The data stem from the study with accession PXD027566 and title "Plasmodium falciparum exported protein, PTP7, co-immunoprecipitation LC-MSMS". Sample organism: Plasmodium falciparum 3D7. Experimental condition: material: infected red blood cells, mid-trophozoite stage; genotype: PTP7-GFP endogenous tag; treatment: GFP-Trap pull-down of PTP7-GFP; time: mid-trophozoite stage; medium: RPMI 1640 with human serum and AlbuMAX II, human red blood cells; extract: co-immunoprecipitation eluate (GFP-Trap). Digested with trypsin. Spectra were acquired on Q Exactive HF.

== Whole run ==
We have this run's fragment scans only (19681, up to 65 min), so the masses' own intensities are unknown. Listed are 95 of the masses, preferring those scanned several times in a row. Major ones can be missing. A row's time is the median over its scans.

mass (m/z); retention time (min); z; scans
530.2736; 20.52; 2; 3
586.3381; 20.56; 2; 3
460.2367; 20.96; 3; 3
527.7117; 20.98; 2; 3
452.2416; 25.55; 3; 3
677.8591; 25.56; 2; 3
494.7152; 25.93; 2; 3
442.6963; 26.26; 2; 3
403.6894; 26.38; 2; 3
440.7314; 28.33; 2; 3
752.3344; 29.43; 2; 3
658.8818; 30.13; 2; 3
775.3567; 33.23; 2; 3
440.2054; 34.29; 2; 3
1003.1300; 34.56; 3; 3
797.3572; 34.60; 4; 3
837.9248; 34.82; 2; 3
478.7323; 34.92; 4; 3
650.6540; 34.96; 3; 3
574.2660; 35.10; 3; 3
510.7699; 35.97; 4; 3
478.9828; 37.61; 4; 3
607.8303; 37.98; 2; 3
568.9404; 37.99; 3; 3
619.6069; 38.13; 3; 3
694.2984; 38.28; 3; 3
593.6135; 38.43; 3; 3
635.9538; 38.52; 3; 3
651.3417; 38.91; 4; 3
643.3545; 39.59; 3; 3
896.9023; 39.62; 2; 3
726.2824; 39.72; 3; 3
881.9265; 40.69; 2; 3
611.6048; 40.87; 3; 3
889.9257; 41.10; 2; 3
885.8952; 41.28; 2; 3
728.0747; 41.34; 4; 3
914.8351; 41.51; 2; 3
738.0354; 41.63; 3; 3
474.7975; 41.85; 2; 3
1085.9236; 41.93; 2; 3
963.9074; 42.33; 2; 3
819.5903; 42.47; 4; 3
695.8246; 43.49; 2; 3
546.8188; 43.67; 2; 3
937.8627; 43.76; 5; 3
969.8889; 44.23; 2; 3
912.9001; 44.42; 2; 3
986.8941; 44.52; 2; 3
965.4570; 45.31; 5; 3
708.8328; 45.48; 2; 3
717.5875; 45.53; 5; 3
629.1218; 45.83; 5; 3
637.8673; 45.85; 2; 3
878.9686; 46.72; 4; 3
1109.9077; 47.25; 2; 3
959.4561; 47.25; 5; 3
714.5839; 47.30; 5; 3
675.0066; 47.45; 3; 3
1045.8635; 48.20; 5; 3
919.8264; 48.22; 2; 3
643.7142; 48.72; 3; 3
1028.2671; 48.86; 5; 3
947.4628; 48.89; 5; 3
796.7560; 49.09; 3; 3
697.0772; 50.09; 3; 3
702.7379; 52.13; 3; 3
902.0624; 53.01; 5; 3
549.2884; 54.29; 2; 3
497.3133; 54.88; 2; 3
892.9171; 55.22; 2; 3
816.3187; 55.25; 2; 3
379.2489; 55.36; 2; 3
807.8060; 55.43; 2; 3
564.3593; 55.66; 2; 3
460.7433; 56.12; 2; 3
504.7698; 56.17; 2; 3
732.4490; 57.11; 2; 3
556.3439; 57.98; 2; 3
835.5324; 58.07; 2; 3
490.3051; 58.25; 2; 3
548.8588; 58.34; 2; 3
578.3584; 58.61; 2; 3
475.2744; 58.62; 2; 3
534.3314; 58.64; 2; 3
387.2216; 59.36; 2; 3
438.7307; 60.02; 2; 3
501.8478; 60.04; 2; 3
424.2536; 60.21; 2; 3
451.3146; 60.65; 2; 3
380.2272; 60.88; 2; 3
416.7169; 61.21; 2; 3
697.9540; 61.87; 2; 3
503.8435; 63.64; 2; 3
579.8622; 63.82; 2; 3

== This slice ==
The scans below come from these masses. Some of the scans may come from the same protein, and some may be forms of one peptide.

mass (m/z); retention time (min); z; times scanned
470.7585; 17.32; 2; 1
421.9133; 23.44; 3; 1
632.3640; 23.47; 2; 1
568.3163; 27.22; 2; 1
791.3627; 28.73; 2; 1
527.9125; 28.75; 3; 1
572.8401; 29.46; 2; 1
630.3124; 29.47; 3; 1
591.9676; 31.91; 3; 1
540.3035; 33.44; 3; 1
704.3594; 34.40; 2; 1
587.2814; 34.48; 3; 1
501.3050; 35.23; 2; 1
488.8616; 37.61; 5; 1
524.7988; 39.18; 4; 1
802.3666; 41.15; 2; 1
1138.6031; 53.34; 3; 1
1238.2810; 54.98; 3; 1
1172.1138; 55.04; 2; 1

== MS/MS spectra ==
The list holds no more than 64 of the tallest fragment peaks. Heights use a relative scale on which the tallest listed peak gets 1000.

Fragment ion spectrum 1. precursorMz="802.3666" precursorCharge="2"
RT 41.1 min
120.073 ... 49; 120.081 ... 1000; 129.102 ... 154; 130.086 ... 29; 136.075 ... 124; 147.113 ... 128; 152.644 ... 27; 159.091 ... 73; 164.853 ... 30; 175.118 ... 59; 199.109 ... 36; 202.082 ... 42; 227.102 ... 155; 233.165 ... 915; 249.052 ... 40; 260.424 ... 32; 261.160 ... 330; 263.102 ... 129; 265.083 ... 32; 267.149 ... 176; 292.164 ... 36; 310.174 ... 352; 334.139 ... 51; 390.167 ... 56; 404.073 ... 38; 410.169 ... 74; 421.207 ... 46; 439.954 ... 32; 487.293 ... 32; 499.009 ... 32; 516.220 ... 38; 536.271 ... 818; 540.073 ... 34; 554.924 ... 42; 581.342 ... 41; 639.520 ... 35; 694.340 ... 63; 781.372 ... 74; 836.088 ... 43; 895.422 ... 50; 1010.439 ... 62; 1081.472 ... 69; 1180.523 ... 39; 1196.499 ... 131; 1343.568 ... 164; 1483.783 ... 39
Peak labels:
immonium F	120.08
a2	233.17
y4	536.27
y2	310.17
b2	261.16
y12	1343.57
internal PE	227.10
y1-H2O	129.10
y11	1196.50
internal FD	263.10
y1	147.11
immonium Y	136.08
y7	781.37
internal FFD	410.17
y10	1081.47
y6	694.34
y9	1010.44
internal PEY	390.17
internal FDA	334.14
y8	895.42
y3-H2O	421.21
internal NS	202.08
y2-H2O	292.16
internal TP	199.11
y1-NH3	130.09
Leading candidate: LFFDADNSGTPEYK
Est. probability: 99%
Protein: Heat shock protein 101 (PF3D7_1116800, Q8IIJ8)

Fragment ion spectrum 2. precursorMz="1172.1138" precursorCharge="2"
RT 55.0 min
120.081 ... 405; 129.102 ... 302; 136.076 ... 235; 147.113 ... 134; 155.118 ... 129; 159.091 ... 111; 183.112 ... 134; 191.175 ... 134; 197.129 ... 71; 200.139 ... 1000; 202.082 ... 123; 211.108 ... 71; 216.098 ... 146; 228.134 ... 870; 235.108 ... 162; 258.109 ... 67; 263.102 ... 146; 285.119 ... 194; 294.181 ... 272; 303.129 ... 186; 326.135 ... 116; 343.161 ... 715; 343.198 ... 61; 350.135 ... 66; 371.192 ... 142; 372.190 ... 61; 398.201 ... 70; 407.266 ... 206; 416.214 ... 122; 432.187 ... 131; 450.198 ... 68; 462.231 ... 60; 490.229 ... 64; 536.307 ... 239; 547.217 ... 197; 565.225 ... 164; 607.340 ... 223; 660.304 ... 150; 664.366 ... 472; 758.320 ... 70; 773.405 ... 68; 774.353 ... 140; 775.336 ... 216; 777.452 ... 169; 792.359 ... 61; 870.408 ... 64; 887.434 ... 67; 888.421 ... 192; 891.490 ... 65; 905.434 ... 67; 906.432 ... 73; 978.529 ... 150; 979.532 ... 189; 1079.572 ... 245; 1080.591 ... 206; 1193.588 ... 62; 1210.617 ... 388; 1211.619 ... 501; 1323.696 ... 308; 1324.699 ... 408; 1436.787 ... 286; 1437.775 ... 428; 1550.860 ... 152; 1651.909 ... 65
Peak labels:
a2	200.14
b2	228.13
b3	343.16
y11 isotope	1211.62
y6	664.37
y12 isotope	1324.70
immonium F	120.08
y11	1210.62
y12	1323.70
y1-H2O	129.10
y13	1436.79
y2	294.18
y10	1079.57
y4	536.31
y5	607.34
y3	407.27
internal SNT-H2O	285.12
y9 isotope	979.53
internal SNT	303.13
y7	777.45
internal FS	235.11
y9	978.53
internal DF	263.10
internal NT	216.10
internal LGAE	371.19
y1	147.11
internal SN	202.08
internal SNTI	416.21
b3-NH3	326.14
b8 isotope	906.43
b2-NH3	211.11
internal FSNT	450.20
b8-H2O	887.43
internal GAE	258.11
b8	905.43
internal DFS	350.14
y8	891.49
b4	490.23
y11-NH3	1193.59
internal SNLG	372.19
b7	792.36
a4	462.23
Leading candidate: NIDFSNTIIIMTSNLGAELFK via the M+2 peak
Est. probability: 99%
Protein: Heat shock protein 101 (PF3D7_1116800, Q8IIJ8)

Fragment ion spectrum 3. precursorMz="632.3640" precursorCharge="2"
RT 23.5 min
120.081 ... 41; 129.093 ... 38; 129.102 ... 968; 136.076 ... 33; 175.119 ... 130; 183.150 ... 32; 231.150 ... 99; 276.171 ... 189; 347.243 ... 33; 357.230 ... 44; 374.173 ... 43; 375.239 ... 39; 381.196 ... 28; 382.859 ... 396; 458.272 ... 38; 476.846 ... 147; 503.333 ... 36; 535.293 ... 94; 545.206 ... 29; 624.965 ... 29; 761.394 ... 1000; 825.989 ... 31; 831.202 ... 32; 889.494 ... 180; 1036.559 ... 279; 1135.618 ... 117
Peak labels:
y6	761.39
y8	1036.56
internal FK	276.17
y7	889.49
y1	175.12
y9	1135.62
y4	535.29
b3-H2O	357.23
internal PEF	374.17
immonium F	120.08
b3	375.24
b4	503.33
a3	347.24
y6++	381.20
Leading candidate: KVFKPEFVNR
Est. probability: 99%
Protein: Heat shock protein 101 (PF3D7_1116800, Q8IIJ8)

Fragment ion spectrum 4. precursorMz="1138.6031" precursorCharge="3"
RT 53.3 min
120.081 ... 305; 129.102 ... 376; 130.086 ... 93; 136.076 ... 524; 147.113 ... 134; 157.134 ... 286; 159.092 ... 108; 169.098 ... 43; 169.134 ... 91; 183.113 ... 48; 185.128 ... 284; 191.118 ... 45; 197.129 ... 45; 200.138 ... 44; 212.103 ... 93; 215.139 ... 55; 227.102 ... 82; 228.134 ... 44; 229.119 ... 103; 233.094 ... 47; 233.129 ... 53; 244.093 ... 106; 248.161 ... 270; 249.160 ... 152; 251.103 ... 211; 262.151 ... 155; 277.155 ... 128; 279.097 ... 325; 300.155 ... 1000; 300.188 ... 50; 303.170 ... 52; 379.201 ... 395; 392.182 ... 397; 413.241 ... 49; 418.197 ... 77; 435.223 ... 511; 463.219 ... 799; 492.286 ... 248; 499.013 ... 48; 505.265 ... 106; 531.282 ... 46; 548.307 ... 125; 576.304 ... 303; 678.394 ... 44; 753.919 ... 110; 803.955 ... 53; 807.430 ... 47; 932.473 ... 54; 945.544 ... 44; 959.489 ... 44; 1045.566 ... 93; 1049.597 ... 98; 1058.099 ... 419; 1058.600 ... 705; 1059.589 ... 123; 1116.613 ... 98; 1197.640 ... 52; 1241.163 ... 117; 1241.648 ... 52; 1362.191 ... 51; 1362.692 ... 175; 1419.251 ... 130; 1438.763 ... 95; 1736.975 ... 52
Peak labels:
b3	300.16
b4	463.22
y19++ isotope	1058.60
immonium Y	136.08
a4	435.22
y19++	1058.10
internal IDY	392.18
y3	379.20
y1-H2O	129.10
internal DY	279.10
immonium F	120.08
b5	576.30
a2	157.13
b2	185.13
y2	248.16
y4	492.29
internal SY	251.10
y24++ isotope	1362.69
internal YI-CO	249.16
y1	147.11
internal YI	277.16
a5	548.31
internal IDYI	505.27
internal DQ	244.09
internal ID	229.12
y1-NH3	130.09
internal PE	227.10
internal TL	215.14
b8	932.47
y24++	1362.19
y7	807.43
internal MT	233.09
internal TL-H2O	197.13
Leading candidate: AIDYIIDQSYDPELGARPTLIFIESVIMTK via the M+2 peak
Est. probability: 85%
Protein: Heat shock protein 101 (PF3D7_1116800, Q8IIJ8)

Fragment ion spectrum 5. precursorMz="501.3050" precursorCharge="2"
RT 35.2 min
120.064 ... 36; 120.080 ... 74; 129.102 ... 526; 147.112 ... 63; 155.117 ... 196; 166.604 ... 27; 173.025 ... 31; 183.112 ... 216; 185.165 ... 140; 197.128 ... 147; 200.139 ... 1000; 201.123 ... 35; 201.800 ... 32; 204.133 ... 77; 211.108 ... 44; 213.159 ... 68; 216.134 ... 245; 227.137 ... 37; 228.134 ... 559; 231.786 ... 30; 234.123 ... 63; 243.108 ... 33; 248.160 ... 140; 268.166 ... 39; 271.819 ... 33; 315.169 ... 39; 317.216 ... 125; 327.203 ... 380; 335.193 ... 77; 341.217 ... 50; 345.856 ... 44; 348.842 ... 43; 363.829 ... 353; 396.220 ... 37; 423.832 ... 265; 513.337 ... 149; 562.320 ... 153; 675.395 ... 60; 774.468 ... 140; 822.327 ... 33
Peak labels:
a2	200.14
b2	228.13
b3	327.20
internal SK	216.13
internal LS-H2O	183.11
y5	562.32
internal LV-CO	185.17
y7	774.47
y2	248.16
y3	335.19
internal LV	213.16
y6	675.40
internal INL	341.22
b2-NH3	211.11
y1	120.06
internal LS	201.12
Leading candidate: NLVINLSKT
Est. probability: 98%
Protein: Heat shock protein 101 (PF3D7_1116800, Q8IIJ8)

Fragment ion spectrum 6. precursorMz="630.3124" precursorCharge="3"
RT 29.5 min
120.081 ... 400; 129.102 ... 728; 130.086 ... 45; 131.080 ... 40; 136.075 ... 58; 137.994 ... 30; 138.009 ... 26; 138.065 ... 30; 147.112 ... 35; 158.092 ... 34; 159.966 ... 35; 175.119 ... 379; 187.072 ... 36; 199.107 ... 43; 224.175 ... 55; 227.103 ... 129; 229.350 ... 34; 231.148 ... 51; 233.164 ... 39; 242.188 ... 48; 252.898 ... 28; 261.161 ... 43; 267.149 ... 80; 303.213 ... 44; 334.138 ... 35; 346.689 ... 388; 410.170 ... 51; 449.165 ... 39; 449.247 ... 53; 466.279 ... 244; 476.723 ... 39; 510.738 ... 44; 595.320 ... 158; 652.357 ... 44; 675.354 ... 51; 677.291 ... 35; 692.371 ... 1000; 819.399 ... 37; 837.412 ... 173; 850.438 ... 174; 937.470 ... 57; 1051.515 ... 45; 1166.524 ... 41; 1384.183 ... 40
Peak labels:
y5	692.37
immonium F	120.08
y5++	346.69
y1	175.12
y3	466.28
y7	850.44
b7	837.41
y4	595.32
internal PE	227.10
immonium Y	136.08
y8	937.47
b2-H2O	224.18
y3-NH3	449.25
y5-NH3	675.35
internal FFD	410.17
b2	242.19
y9	1051.52
b9-H2O++	510.74
y2	303.21
internal TP	199.11
internal LF	261.16
y10	1166.52
internal LF-CO	233.16
internal FDAD	449.17
b7-H2O	819.40
internal DA	187.07
internal FDA	334.14
y1-NH3	158.09
Leading candidate: KLFFDADNSGTPEYKR via the M+1 peak
Est. probability: 99%
Protein: Heat shock protein 101 (PF3D7_1116800, Q8IIJ8)

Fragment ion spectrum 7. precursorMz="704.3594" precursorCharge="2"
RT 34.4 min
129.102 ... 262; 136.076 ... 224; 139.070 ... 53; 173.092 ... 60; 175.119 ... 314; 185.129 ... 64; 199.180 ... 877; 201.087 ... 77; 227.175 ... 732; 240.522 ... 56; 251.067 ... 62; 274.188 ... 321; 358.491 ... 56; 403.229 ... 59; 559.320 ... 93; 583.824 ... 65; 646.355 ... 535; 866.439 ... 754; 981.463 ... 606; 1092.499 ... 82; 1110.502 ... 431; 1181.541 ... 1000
Peak labels:
y11	1181.54
a2	199.18
y8	866.44
b2	227.18
y9	981.46
y6	646.36
y10	1110.50
y2	274.19
y1	175.12
immonium Y	136.08
y5	559.32
y10-H2O	1092.50
internal AE	201.09
internal LA	185.13
internal AE-CO	173.09
y3	403.23
Leading candidate: ILAEDGYSGVEVR
Est. probability: 99%
Protein: 40S ribosomal protein S3 (PF3D7_1465900, Q8IKH8)

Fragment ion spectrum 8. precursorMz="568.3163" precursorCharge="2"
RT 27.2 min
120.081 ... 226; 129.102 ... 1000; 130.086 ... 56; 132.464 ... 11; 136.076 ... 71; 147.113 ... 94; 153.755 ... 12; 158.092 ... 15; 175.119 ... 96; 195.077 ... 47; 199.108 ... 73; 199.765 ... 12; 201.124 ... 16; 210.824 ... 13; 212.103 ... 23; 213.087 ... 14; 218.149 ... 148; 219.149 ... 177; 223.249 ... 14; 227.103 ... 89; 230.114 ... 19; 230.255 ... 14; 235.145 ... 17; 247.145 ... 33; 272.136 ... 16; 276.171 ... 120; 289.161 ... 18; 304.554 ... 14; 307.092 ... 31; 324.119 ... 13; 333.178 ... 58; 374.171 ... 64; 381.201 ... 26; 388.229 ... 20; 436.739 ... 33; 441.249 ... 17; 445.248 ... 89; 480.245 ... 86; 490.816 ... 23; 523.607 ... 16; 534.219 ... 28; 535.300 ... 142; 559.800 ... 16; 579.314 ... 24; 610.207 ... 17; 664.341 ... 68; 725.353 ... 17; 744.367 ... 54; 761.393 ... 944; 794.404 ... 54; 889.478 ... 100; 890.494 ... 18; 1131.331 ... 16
Relative to scan 3, this peptide measures about 128.10 Da lighter. The peaks in common include that scan's y1, y4, y6 and y6++. Shifted by that mass: that scan's b3 to 247.15 (b2 here).
Peak labels:
y6	761.39
immonium F	120.08
a2	219.15
y4	535.30
internal FK	276.17
y1	175.12
y7++	445.25
internal PE	227.10
internal PE-CO	199.11
y5	664.34
internal PEF	374.17
y6-NH3	744.37
b2	247.15
y7-NH3++	436.74
y6++	381.20
y3	388.23
y2	289.16
y2-NH3	272.14
prec-NH3++	559.80
y1-NH3	158.09
Leading candidate: VFKPEFVNR
Est. probability: 99%
Protein: Heat shock protein 101 (PF3D7_1116800, Q8IIJ8)

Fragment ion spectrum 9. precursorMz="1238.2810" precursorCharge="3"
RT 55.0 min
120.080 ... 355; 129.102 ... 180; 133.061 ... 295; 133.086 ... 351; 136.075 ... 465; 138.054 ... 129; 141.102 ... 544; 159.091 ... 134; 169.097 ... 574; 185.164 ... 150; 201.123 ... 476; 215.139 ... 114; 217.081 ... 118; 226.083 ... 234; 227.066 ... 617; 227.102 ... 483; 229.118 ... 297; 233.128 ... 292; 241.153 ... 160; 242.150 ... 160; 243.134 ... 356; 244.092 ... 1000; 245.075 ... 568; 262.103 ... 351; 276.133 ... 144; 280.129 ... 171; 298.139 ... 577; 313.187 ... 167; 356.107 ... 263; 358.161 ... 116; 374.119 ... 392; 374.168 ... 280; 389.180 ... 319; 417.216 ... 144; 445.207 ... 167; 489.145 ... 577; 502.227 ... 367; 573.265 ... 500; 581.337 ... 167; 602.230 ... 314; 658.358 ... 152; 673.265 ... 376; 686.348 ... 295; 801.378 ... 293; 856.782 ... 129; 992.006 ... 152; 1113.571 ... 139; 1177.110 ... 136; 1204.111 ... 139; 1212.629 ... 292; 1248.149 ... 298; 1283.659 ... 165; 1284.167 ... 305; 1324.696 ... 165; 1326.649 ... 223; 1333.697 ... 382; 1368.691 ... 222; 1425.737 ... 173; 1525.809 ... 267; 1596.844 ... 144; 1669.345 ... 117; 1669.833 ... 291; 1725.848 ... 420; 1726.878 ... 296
Peak labels:
y2-H2O	244.09
b3	298.14
internal DEED	489.15
b2	169.10
y2-NH3	245.08
a2	141.10
b5	573.27
internal PE	227.10
internal ID-CO	201.12
b15	1725.85
internal DEE	374.12
internal PEFQ	502.23
internal EL	243.13
immonium F	120.08
y2	262.10
y5-NH3	602.23
b23++ isotope	1284.17
b22++	1248.15
internal ID	229.12
b6	686.35
y1	133.06
b7	801.38
b21++	1212.63
b30++ isotope	1669.83
internal PEF	374.17
b13	1525.81
internal DEE-H2O	356.11
b25++	1368.69
b3-H2O	280.13
internal AAAV	313.19
b4	445.21
b23++	1283.66
b24-NH3++	1324.70
internal QI	242.15
a6	658.36
b17++	992.01
internal FQ	276.13
b14	1596.84
a4	417.22
b21-NH3++	1204.11
b20++	1177.11
b30++	1669.35
y3-NH3	358.16
internal EL-CO	215.14
Leading candidate: APEFQIDLNIVREAEKELEQAAAVAIDEEDIEN via the M+1 peak
Est. probability: 99%
Protein: GTP-binding nuclear protein Ran (P38545)

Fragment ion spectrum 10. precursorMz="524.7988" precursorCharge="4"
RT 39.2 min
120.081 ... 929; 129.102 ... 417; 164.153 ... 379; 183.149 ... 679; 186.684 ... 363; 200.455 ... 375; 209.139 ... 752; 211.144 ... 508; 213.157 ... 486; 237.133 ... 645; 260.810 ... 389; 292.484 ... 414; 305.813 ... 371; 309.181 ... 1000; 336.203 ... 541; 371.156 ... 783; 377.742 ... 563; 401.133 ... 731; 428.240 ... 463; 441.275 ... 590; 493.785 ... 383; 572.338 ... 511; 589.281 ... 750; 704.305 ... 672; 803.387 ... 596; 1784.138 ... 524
Peak labels:
a2	209.14
y4	589.28
y5	704.31
b2	237.13
y6	803.39
b8++	441.28
b3	336.20
b5	572.34
Leading candidate: HVVVHPIVLLSVVDHYNR
Est. probability: 90%
Protein: 26S proteasome regulatory subunit RPN8, putative (PF3D7_0912900, Q8I323)

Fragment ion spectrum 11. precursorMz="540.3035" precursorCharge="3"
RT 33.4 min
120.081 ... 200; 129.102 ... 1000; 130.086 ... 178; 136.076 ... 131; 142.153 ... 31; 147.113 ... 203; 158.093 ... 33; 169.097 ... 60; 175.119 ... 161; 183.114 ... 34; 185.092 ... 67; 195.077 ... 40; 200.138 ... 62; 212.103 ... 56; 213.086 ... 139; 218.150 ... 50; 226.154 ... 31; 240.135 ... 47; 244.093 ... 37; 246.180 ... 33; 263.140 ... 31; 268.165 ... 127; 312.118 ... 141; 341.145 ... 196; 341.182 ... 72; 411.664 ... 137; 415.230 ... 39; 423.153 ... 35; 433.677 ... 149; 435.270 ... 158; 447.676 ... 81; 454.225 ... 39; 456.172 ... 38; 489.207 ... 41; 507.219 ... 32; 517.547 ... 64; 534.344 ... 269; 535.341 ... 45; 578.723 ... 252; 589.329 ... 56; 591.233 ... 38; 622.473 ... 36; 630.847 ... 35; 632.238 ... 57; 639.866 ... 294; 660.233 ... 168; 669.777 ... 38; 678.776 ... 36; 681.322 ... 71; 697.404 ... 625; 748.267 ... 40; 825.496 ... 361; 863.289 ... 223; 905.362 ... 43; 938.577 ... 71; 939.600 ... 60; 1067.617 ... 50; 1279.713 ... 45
Peak labels:
y5	697.40
y6	825.50
y10++	639.87
y4	534.34
immonium F	120.08
internal PNE	341.15
y1	175.12
y3	435.27
immonium Y	136.08
b3	341.18
b6	681.32
y7	938.58
y8	1067.62
internal DPNE	456.17
y1-NH3	158.09
b2	226.15
Leading candidate: KPDPNEIKYVFIR
Est. probability: 99%
Protein: 60S ribosomal protein L12, putative (PF3D7_0517000, Q8I3T8)

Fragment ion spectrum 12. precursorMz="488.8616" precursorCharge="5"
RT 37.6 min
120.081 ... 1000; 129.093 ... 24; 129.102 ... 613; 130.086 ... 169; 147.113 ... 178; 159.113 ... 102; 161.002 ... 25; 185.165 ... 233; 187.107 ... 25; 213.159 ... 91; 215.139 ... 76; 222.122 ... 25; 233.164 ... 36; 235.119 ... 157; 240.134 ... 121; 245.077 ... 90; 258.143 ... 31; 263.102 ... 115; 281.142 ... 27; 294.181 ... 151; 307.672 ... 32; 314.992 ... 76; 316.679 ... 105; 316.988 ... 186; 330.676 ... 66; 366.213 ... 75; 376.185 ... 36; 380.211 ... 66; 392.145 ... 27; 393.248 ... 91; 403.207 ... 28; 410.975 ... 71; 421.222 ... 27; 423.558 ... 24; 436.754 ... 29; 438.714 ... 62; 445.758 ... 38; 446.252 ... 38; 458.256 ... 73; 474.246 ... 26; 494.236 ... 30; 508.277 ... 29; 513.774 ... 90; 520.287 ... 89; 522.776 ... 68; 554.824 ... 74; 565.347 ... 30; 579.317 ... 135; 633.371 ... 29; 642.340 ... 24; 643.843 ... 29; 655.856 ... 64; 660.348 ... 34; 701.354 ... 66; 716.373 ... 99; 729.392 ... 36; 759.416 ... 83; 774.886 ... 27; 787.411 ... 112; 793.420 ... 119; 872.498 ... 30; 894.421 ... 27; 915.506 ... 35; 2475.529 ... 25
Peak labels:
immonium F	120.08
y1-H2O	129.10
internal VL-CO	185.17
y1	147.11
y1-NH3	130.09
internal PH	235.12
y2	294.18
y5	579.32
b2-H2O	240.13
internal FD	263.10
y7	787.41
internal SV-CO	159.11
y6	716.37
internal VL	213.16
y3	393.25
internal DE	245.08
y9-H2O++	513.77
internal PHSVV	520.29
b7-H2O	759.42
y8++	458.26
y9++	522.78
b7-H2O++	380.21
y12++	701.35
b6-H2O++	330.68
b8++	445.76
internal LFD	376.19
y8	915.51
b6-H2O	660.35
b2	258.14
b8-H2O	872.50
y11++	643.84
b8-H2O++	436.75
y4	508.28
internal PHSVVL	633.37
internal PHSV	421.22
internal FDE	392.15
y13++	774.89
b5-H2O++	281.14
b4-H2O	474.25
internal SV	187.11
Leading candidate: EKPHSVVLFDELEKAHADVFK via the M+2 peak
Est. probability: 99%
Protein: Heat shock protein 101 (PF3D7_1116800, Q8IIJ8)

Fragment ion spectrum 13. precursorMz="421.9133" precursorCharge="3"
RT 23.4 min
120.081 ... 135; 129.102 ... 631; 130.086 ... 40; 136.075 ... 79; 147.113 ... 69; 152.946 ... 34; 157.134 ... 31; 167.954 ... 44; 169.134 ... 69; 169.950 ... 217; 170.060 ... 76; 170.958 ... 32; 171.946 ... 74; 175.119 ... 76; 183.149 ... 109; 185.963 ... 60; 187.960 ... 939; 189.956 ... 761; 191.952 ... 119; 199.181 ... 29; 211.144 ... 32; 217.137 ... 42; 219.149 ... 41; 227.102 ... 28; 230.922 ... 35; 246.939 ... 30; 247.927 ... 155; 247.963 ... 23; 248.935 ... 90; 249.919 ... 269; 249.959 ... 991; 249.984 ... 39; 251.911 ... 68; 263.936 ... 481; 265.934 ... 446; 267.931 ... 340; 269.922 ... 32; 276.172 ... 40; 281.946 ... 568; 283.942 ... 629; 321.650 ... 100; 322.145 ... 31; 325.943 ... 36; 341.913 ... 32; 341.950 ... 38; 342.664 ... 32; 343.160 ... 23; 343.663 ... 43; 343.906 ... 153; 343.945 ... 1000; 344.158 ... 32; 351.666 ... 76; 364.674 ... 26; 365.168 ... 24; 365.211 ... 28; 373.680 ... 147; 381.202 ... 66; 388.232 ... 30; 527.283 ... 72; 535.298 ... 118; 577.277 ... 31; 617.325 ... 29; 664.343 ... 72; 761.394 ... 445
Same neutral mass as scan 3, in a different charge state and at about the same time. Shared peaks include that scan's y1, y4, y6 and y6++.
Peak labels:
y6	761.39
immonium F	120.08
y4	535.30
y1	175.12
y5	664.34
y6++	381.20
b2-NH3	211.14
y3	388.23
b6++	365.21
Leading candidate: KVFKPEFVNR
Est. probability: 90%
Protein: Heat shock protein 101 (PF3D7_1116800, Q8IIJ8)

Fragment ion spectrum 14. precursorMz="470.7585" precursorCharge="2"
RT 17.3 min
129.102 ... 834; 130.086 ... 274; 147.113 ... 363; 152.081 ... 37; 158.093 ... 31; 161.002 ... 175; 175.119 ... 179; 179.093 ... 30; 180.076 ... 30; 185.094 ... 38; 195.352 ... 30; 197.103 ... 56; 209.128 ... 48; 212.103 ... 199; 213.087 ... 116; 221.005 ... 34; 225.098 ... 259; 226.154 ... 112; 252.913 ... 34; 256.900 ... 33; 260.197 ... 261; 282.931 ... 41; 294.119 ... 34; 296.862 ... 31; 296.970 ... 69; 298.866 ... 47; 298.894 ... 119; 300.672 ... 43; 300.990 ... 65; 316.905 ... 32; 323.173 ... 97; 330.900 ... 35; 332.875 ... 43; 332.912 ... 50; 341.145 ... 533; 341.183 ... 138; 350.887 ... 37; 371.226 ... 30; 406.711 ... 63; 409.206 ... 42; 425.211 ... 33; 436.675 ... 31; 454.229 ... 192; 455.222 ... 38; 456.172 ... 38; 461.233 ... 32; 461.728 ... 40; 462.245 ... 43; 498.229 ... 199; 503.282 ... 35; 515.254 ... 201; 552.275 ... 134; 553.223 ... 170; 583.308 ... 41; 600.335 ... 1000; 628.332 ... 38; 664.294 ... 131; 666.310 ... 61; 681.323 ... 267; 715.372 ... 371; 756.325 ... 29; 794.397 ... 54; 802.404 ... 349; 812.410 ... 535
Compared with scan 11, this peptide measures about 678.39 Da lighter. Recurring here: that scan's b2, b3 and b6. Shifted by that mass, divided by the ion's charge: that scan's y6 to 147.11 (y1 here), y7 to 260.20 (y2 here), y10++ to 300.67 (y5++ here).
Peak labels:
y5	600.34
y1-H2O	129.10
y7	812.41
internal PNE	341.15
y6	715.37
y1	147.11
y1-NH3	130.09
b6	681.32
y2	260.20
internal PN	212.10
internal PNEI	454.23
internal PDPNE	553.22
b3	341.18
b5	552.28
b6-NH3	664.29
internal PD	213.09
b2	226.15
b3-H2O	323.17
y7++	406.71
internal PDPNEI	666.31
b7	794.40
b2-NH3	209.13
y5++	300.67
prec-NH3++	462.25
y5-NH3	583.31
internal PD-CO	185.09
internal DPNE	456.17
y4	503.28
y3-H2O	371.23
Leading candidate: KPDPNEIK
Est. probability: 99%
Protein: 60S ribosomal protein L12, putative (PF3D7_0517000, Q8I3T8)

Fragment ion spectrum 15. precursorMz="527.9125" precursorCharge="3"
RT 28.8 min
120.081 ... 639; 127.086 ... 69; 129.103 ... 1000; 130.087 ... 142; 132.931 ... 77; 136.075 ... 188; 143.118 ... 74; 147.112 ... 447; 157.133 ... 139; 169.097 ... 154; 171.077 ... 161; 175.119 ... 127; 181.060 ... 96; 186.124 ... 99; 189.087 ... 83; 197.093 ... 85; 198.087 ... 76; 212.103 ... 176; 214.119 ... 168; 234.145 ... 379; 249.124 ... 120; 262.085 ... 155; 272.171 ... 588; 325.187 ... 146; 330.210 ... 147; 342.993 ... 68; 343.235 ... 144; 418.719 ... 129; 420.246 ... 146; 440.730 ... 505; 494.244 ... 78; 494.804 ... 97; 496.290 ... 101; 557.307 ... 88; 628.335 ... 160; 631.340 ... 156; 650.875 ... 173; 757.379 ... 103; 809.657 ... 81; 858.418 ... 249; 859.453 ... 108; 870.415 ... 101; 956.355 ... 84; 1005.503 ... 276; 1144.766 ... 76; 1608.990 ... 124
Peak labels:
y1-H2O	129.10
immonium F	120.08
y1	147.11
y2	234.15
y9	1005.50
y8	858.42
b2	214.12
y6	628.34
y4	420.25
y1-NH3	130.09
y7	757.38
a2	186.12
y5	557.31
b2-NH3	197.09
y9-H2O++	494.24
Leading candidate: VNM[Oxidation]SEFTEAHSVSK
Est. probability: 99%
Protein: Heat shock protein 101 (PF3D7_1116800, Q8IIJ8)

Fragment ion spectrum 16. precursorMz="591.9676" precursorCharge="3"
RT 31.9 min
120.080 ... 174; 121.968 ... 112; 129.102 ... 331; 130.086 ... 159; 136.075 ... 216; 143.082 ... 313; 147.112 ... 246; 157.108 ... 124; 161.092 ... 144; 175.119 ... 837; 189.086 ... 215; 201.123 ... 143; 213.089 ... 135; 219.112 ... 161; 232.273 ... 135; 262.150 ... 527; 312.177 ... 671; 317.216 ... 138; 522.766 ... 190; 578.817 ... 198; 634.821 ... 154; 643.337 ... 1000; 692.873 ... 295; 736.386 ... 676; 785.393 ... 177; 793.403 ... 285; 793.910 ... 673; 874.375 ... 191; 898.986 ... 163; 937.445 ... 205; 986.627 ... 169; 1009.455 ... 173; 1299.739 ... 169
Peak labels:
y10++	643.34
y1	175.12
y12++	736.39
y2	312.18
y11++	692.87
y13++	793.40
b2	189.09
y9++	578.82
immonium F	120.08
internal FA	219.11
y10-NH3++	634.82
a2	161.09
y1-H2O	157.11
Leading candidate: STNSVELFAERVEHR
Est. probability: 99%
Protein: 40S ribosomal protein S3 (PF3D7_1465900, Q8IKH8)

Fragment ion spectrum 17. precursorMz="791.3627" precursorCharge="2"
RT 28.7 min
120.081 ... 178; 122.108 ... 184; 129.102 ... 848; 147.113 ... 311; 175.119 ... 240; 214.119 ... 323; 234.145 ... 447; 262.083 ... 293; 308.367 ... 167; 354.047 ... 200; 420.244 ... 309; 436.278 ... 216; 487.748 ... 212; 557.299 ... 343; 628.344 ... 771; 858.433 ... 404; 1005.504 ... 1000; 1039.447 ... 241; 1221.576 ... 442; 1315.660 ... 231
Same neutral mass as scan 15, at another charge and at about the same time. The peaks in common include that scan's b2, y1, y2, y4, y5, y6, y8 and y9.
Peak labels:
y9	1005.50
y1-H2O	129.10
y6	628.34
y2	234.15
y11	1221.58
y8	858.43
y5	557.30
b2	214.12
y1	147.11
y4	420.24
immonium F	120.08
Leading candidate: VNM[Oxidation]SEFTEAHSVSK
Est. probability: 99%
Protein: Heat shock protein 101 (PF3D7_1116800, Q8IIJ8)

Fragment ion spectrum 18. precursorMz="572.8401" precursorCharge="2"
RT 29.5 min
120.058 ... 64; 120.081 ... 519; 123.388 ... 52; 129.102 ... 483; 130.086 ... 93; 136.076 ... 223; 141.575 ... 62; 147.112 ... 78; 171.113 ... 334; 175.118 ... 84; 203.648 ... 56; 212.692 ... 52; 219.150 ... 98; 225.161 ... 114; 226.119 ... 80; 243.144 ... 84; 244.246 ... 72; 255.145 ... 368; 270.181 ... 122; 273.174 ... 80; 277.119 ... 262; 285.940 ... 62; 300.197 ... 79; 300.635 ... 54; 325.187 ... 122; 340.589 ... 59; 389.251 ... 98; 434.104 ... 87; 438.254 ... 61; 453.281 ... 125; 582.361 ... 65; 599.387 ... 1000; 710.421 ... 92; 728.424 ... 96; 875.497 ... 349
Peak labels:
y5	599.39
immonium F	120.08
y1-H2O	129.10
y7	875.50
b2	171.11
internal FE	277.12
internal PLNK	453.28
b3	270.18
internal PLN	325.19
y3	389.25
y6	728.42
y1-NH3	130.09
y6-H2O	710.42
internal NK	243.14
y5++	300.20
y1	147.11
y5-NH3	582.36
y7++	438.25
Leading candidate: IGVFEPLNKK
Est. probability: 99%
Protein: Heat shock protein 101 (PF3D7_1116800, Q8IIJ8)

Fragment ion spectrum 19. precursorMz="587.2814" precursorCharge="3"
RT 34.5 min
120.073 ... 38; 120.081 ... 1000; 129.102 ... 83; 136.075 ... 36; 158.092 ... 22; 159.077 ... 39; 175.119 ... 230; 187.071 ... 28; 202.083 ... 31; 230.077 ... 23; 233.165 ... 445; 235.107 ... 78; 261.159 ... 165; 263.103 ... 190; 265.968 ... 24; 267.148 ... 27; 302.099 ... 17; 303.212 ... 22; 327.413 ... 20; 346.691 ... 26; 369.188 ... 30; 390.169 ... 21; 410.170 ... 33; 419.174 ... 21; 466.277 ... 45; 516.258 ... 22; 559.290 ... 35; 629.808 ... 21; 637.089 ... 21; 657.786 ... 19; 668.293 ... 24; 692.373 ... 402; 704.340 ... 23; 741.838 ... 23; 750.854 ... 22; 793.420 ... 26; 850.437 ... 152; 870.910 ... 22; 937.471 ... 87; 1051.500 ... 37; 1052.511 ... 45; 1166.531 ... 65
Against scan 1, the neutral mass is about 156.10 Da heavier. The peaks in common include scan 1's b2. Moved by the same mass: that scan's y1 to 303.21 (y2 here), y2 to 466.28 (y3 here), y4 to 692.37 (y5 here), y6 to 850.44 (y7 here), y7 to 937.47 (y8 here).
Peak labels:
immonium F	120.08
a2	233.17
y5	692.37
y1	175.12
internal FD	263.10
b2	261.16
y7	850.44
y8	937.47
internal FD-CO	235.11
y10	1166.53
y3	466.28
y9 isotope	1052.51
internal GT	159.08
y9	1051.50
immonium Y	136.08
internal FFD	410.17
internal NS	202.08
internal DA	187.07
y6	793.42
y5++	346.69
y12-NH3++	668.29
internal DN	230.08
y13-NH3++	741.84
y2	303.21
y1-NH3	158.09
internal DAD	302.10
Leading candidate: LFFDADNSGTPEYKR
Est. probability: 99%
Protein: Heat shock protein 101 (PF3D7_1116800, Q8IIJ8)

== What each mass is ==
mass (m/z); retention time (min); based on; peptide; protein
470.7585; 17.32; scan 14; KPDPNEIK; 60S ribosomal protein L12, putative (Q8I3T8)
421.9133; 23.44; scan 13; KVFKPEFVNR; Heat shock protein 101 (Q8IIJ8)
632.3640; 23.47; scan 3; KVFKPEFVNR; Heat shock protein 101 (Q8IIJ8)
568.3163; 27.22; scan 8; VFKPEFVNR; Heat shock protein 101 (Q8IIJ8)
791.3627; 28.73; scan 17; VNM[Oxidation]SEFTEAHSVSK; Heat shock protein 101 (Q8IIJ8)
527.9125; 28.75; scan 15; VNM[Oxidation]SEFTEAHSVSK; Heat shock protein 101 (Q8IIJ8)
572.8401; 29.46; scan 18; IGVFEPLNKK; Heat shock protein 101 (Q8IIJ8)
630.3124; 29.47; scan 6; KLFFDADNSGTPEYKR via the M+1 peak; Heat shock protein 101 (Q8IIJ8)
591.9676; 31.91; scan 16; STNSVELFAERVEHR; 40S ribosomal protein S3 (Q8IKH8)
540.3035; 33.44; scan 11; KPDPNEIKYVFIR; 60S ribosomal protein L12, putative (Q8I3T8)
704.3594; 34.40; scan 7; ILAEDGYSGVEVR; 40S ribosomal protein S3 (Q8IKH8)
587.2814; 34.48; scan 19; LFFDADNSGTPEYKR; Heat shock protein 101 (Q8IIJ8)
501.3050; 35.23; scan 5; NLVINLSKT; Heat shock protein 101 (Q8IIJ8)
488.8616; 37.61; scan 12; EKPHSVVLFDELEKAHADVFK via the M+2 peak; Heat shock protein 101 (Q8IIJ8)
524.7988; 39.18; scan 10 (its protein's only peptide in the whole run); HVVVHPIVLLSVVDHYNR; 26S proteasome regulatory subunit RPN8, putative (Q8I323) (rests on one peptide)
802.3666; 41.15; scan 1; LFFDADNSGTPEYK; Heat shock protein 101 (Q8IIJ8)
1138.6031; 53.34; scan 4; AIDYIIDQSYDPELGARPTLIFIESVIMTK via the M+2 peak; Heat shock protein 101 (Q8IIJ8)
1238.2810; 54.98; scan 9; APEFQIDLNIVREAEKELEQAAAVAIDEEDIEN via the M+1 peak; GTP-binding nuclear protein Ran (P38545)
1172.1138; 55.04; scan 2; NIDFSNTIIIMTSNLGAELFK via the M+2 peak; Heat shock protein 101 (Q8IIJ8)

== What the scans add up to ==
- Scans 1, 2, 3, 4, 5, 6, 8, 12, 13, 15, 17, 18 and 19: 11 peptides of Heat shock protein 101 (PF3D7_1116800, Q8IIJ8). These scans cover residues 665-678, 701-721, 739-759, 761-776, 791-800, 804-813, 843-872 and 898-906 of its 906 residues.
- Scans 7 and 16: 2 peptides of 40S ribosomal protein S3 (PF3D7_1465900, Q8IKH8). These scans cover residues 28-40 and 81-95 of its 221 residues.
- Scans 11 and 14: 2 peptides of 60S ribosomal protein L12, putative (PF3D7_0517000, Q8I3T8). These scans cover residues 4-16 of its 165 residues.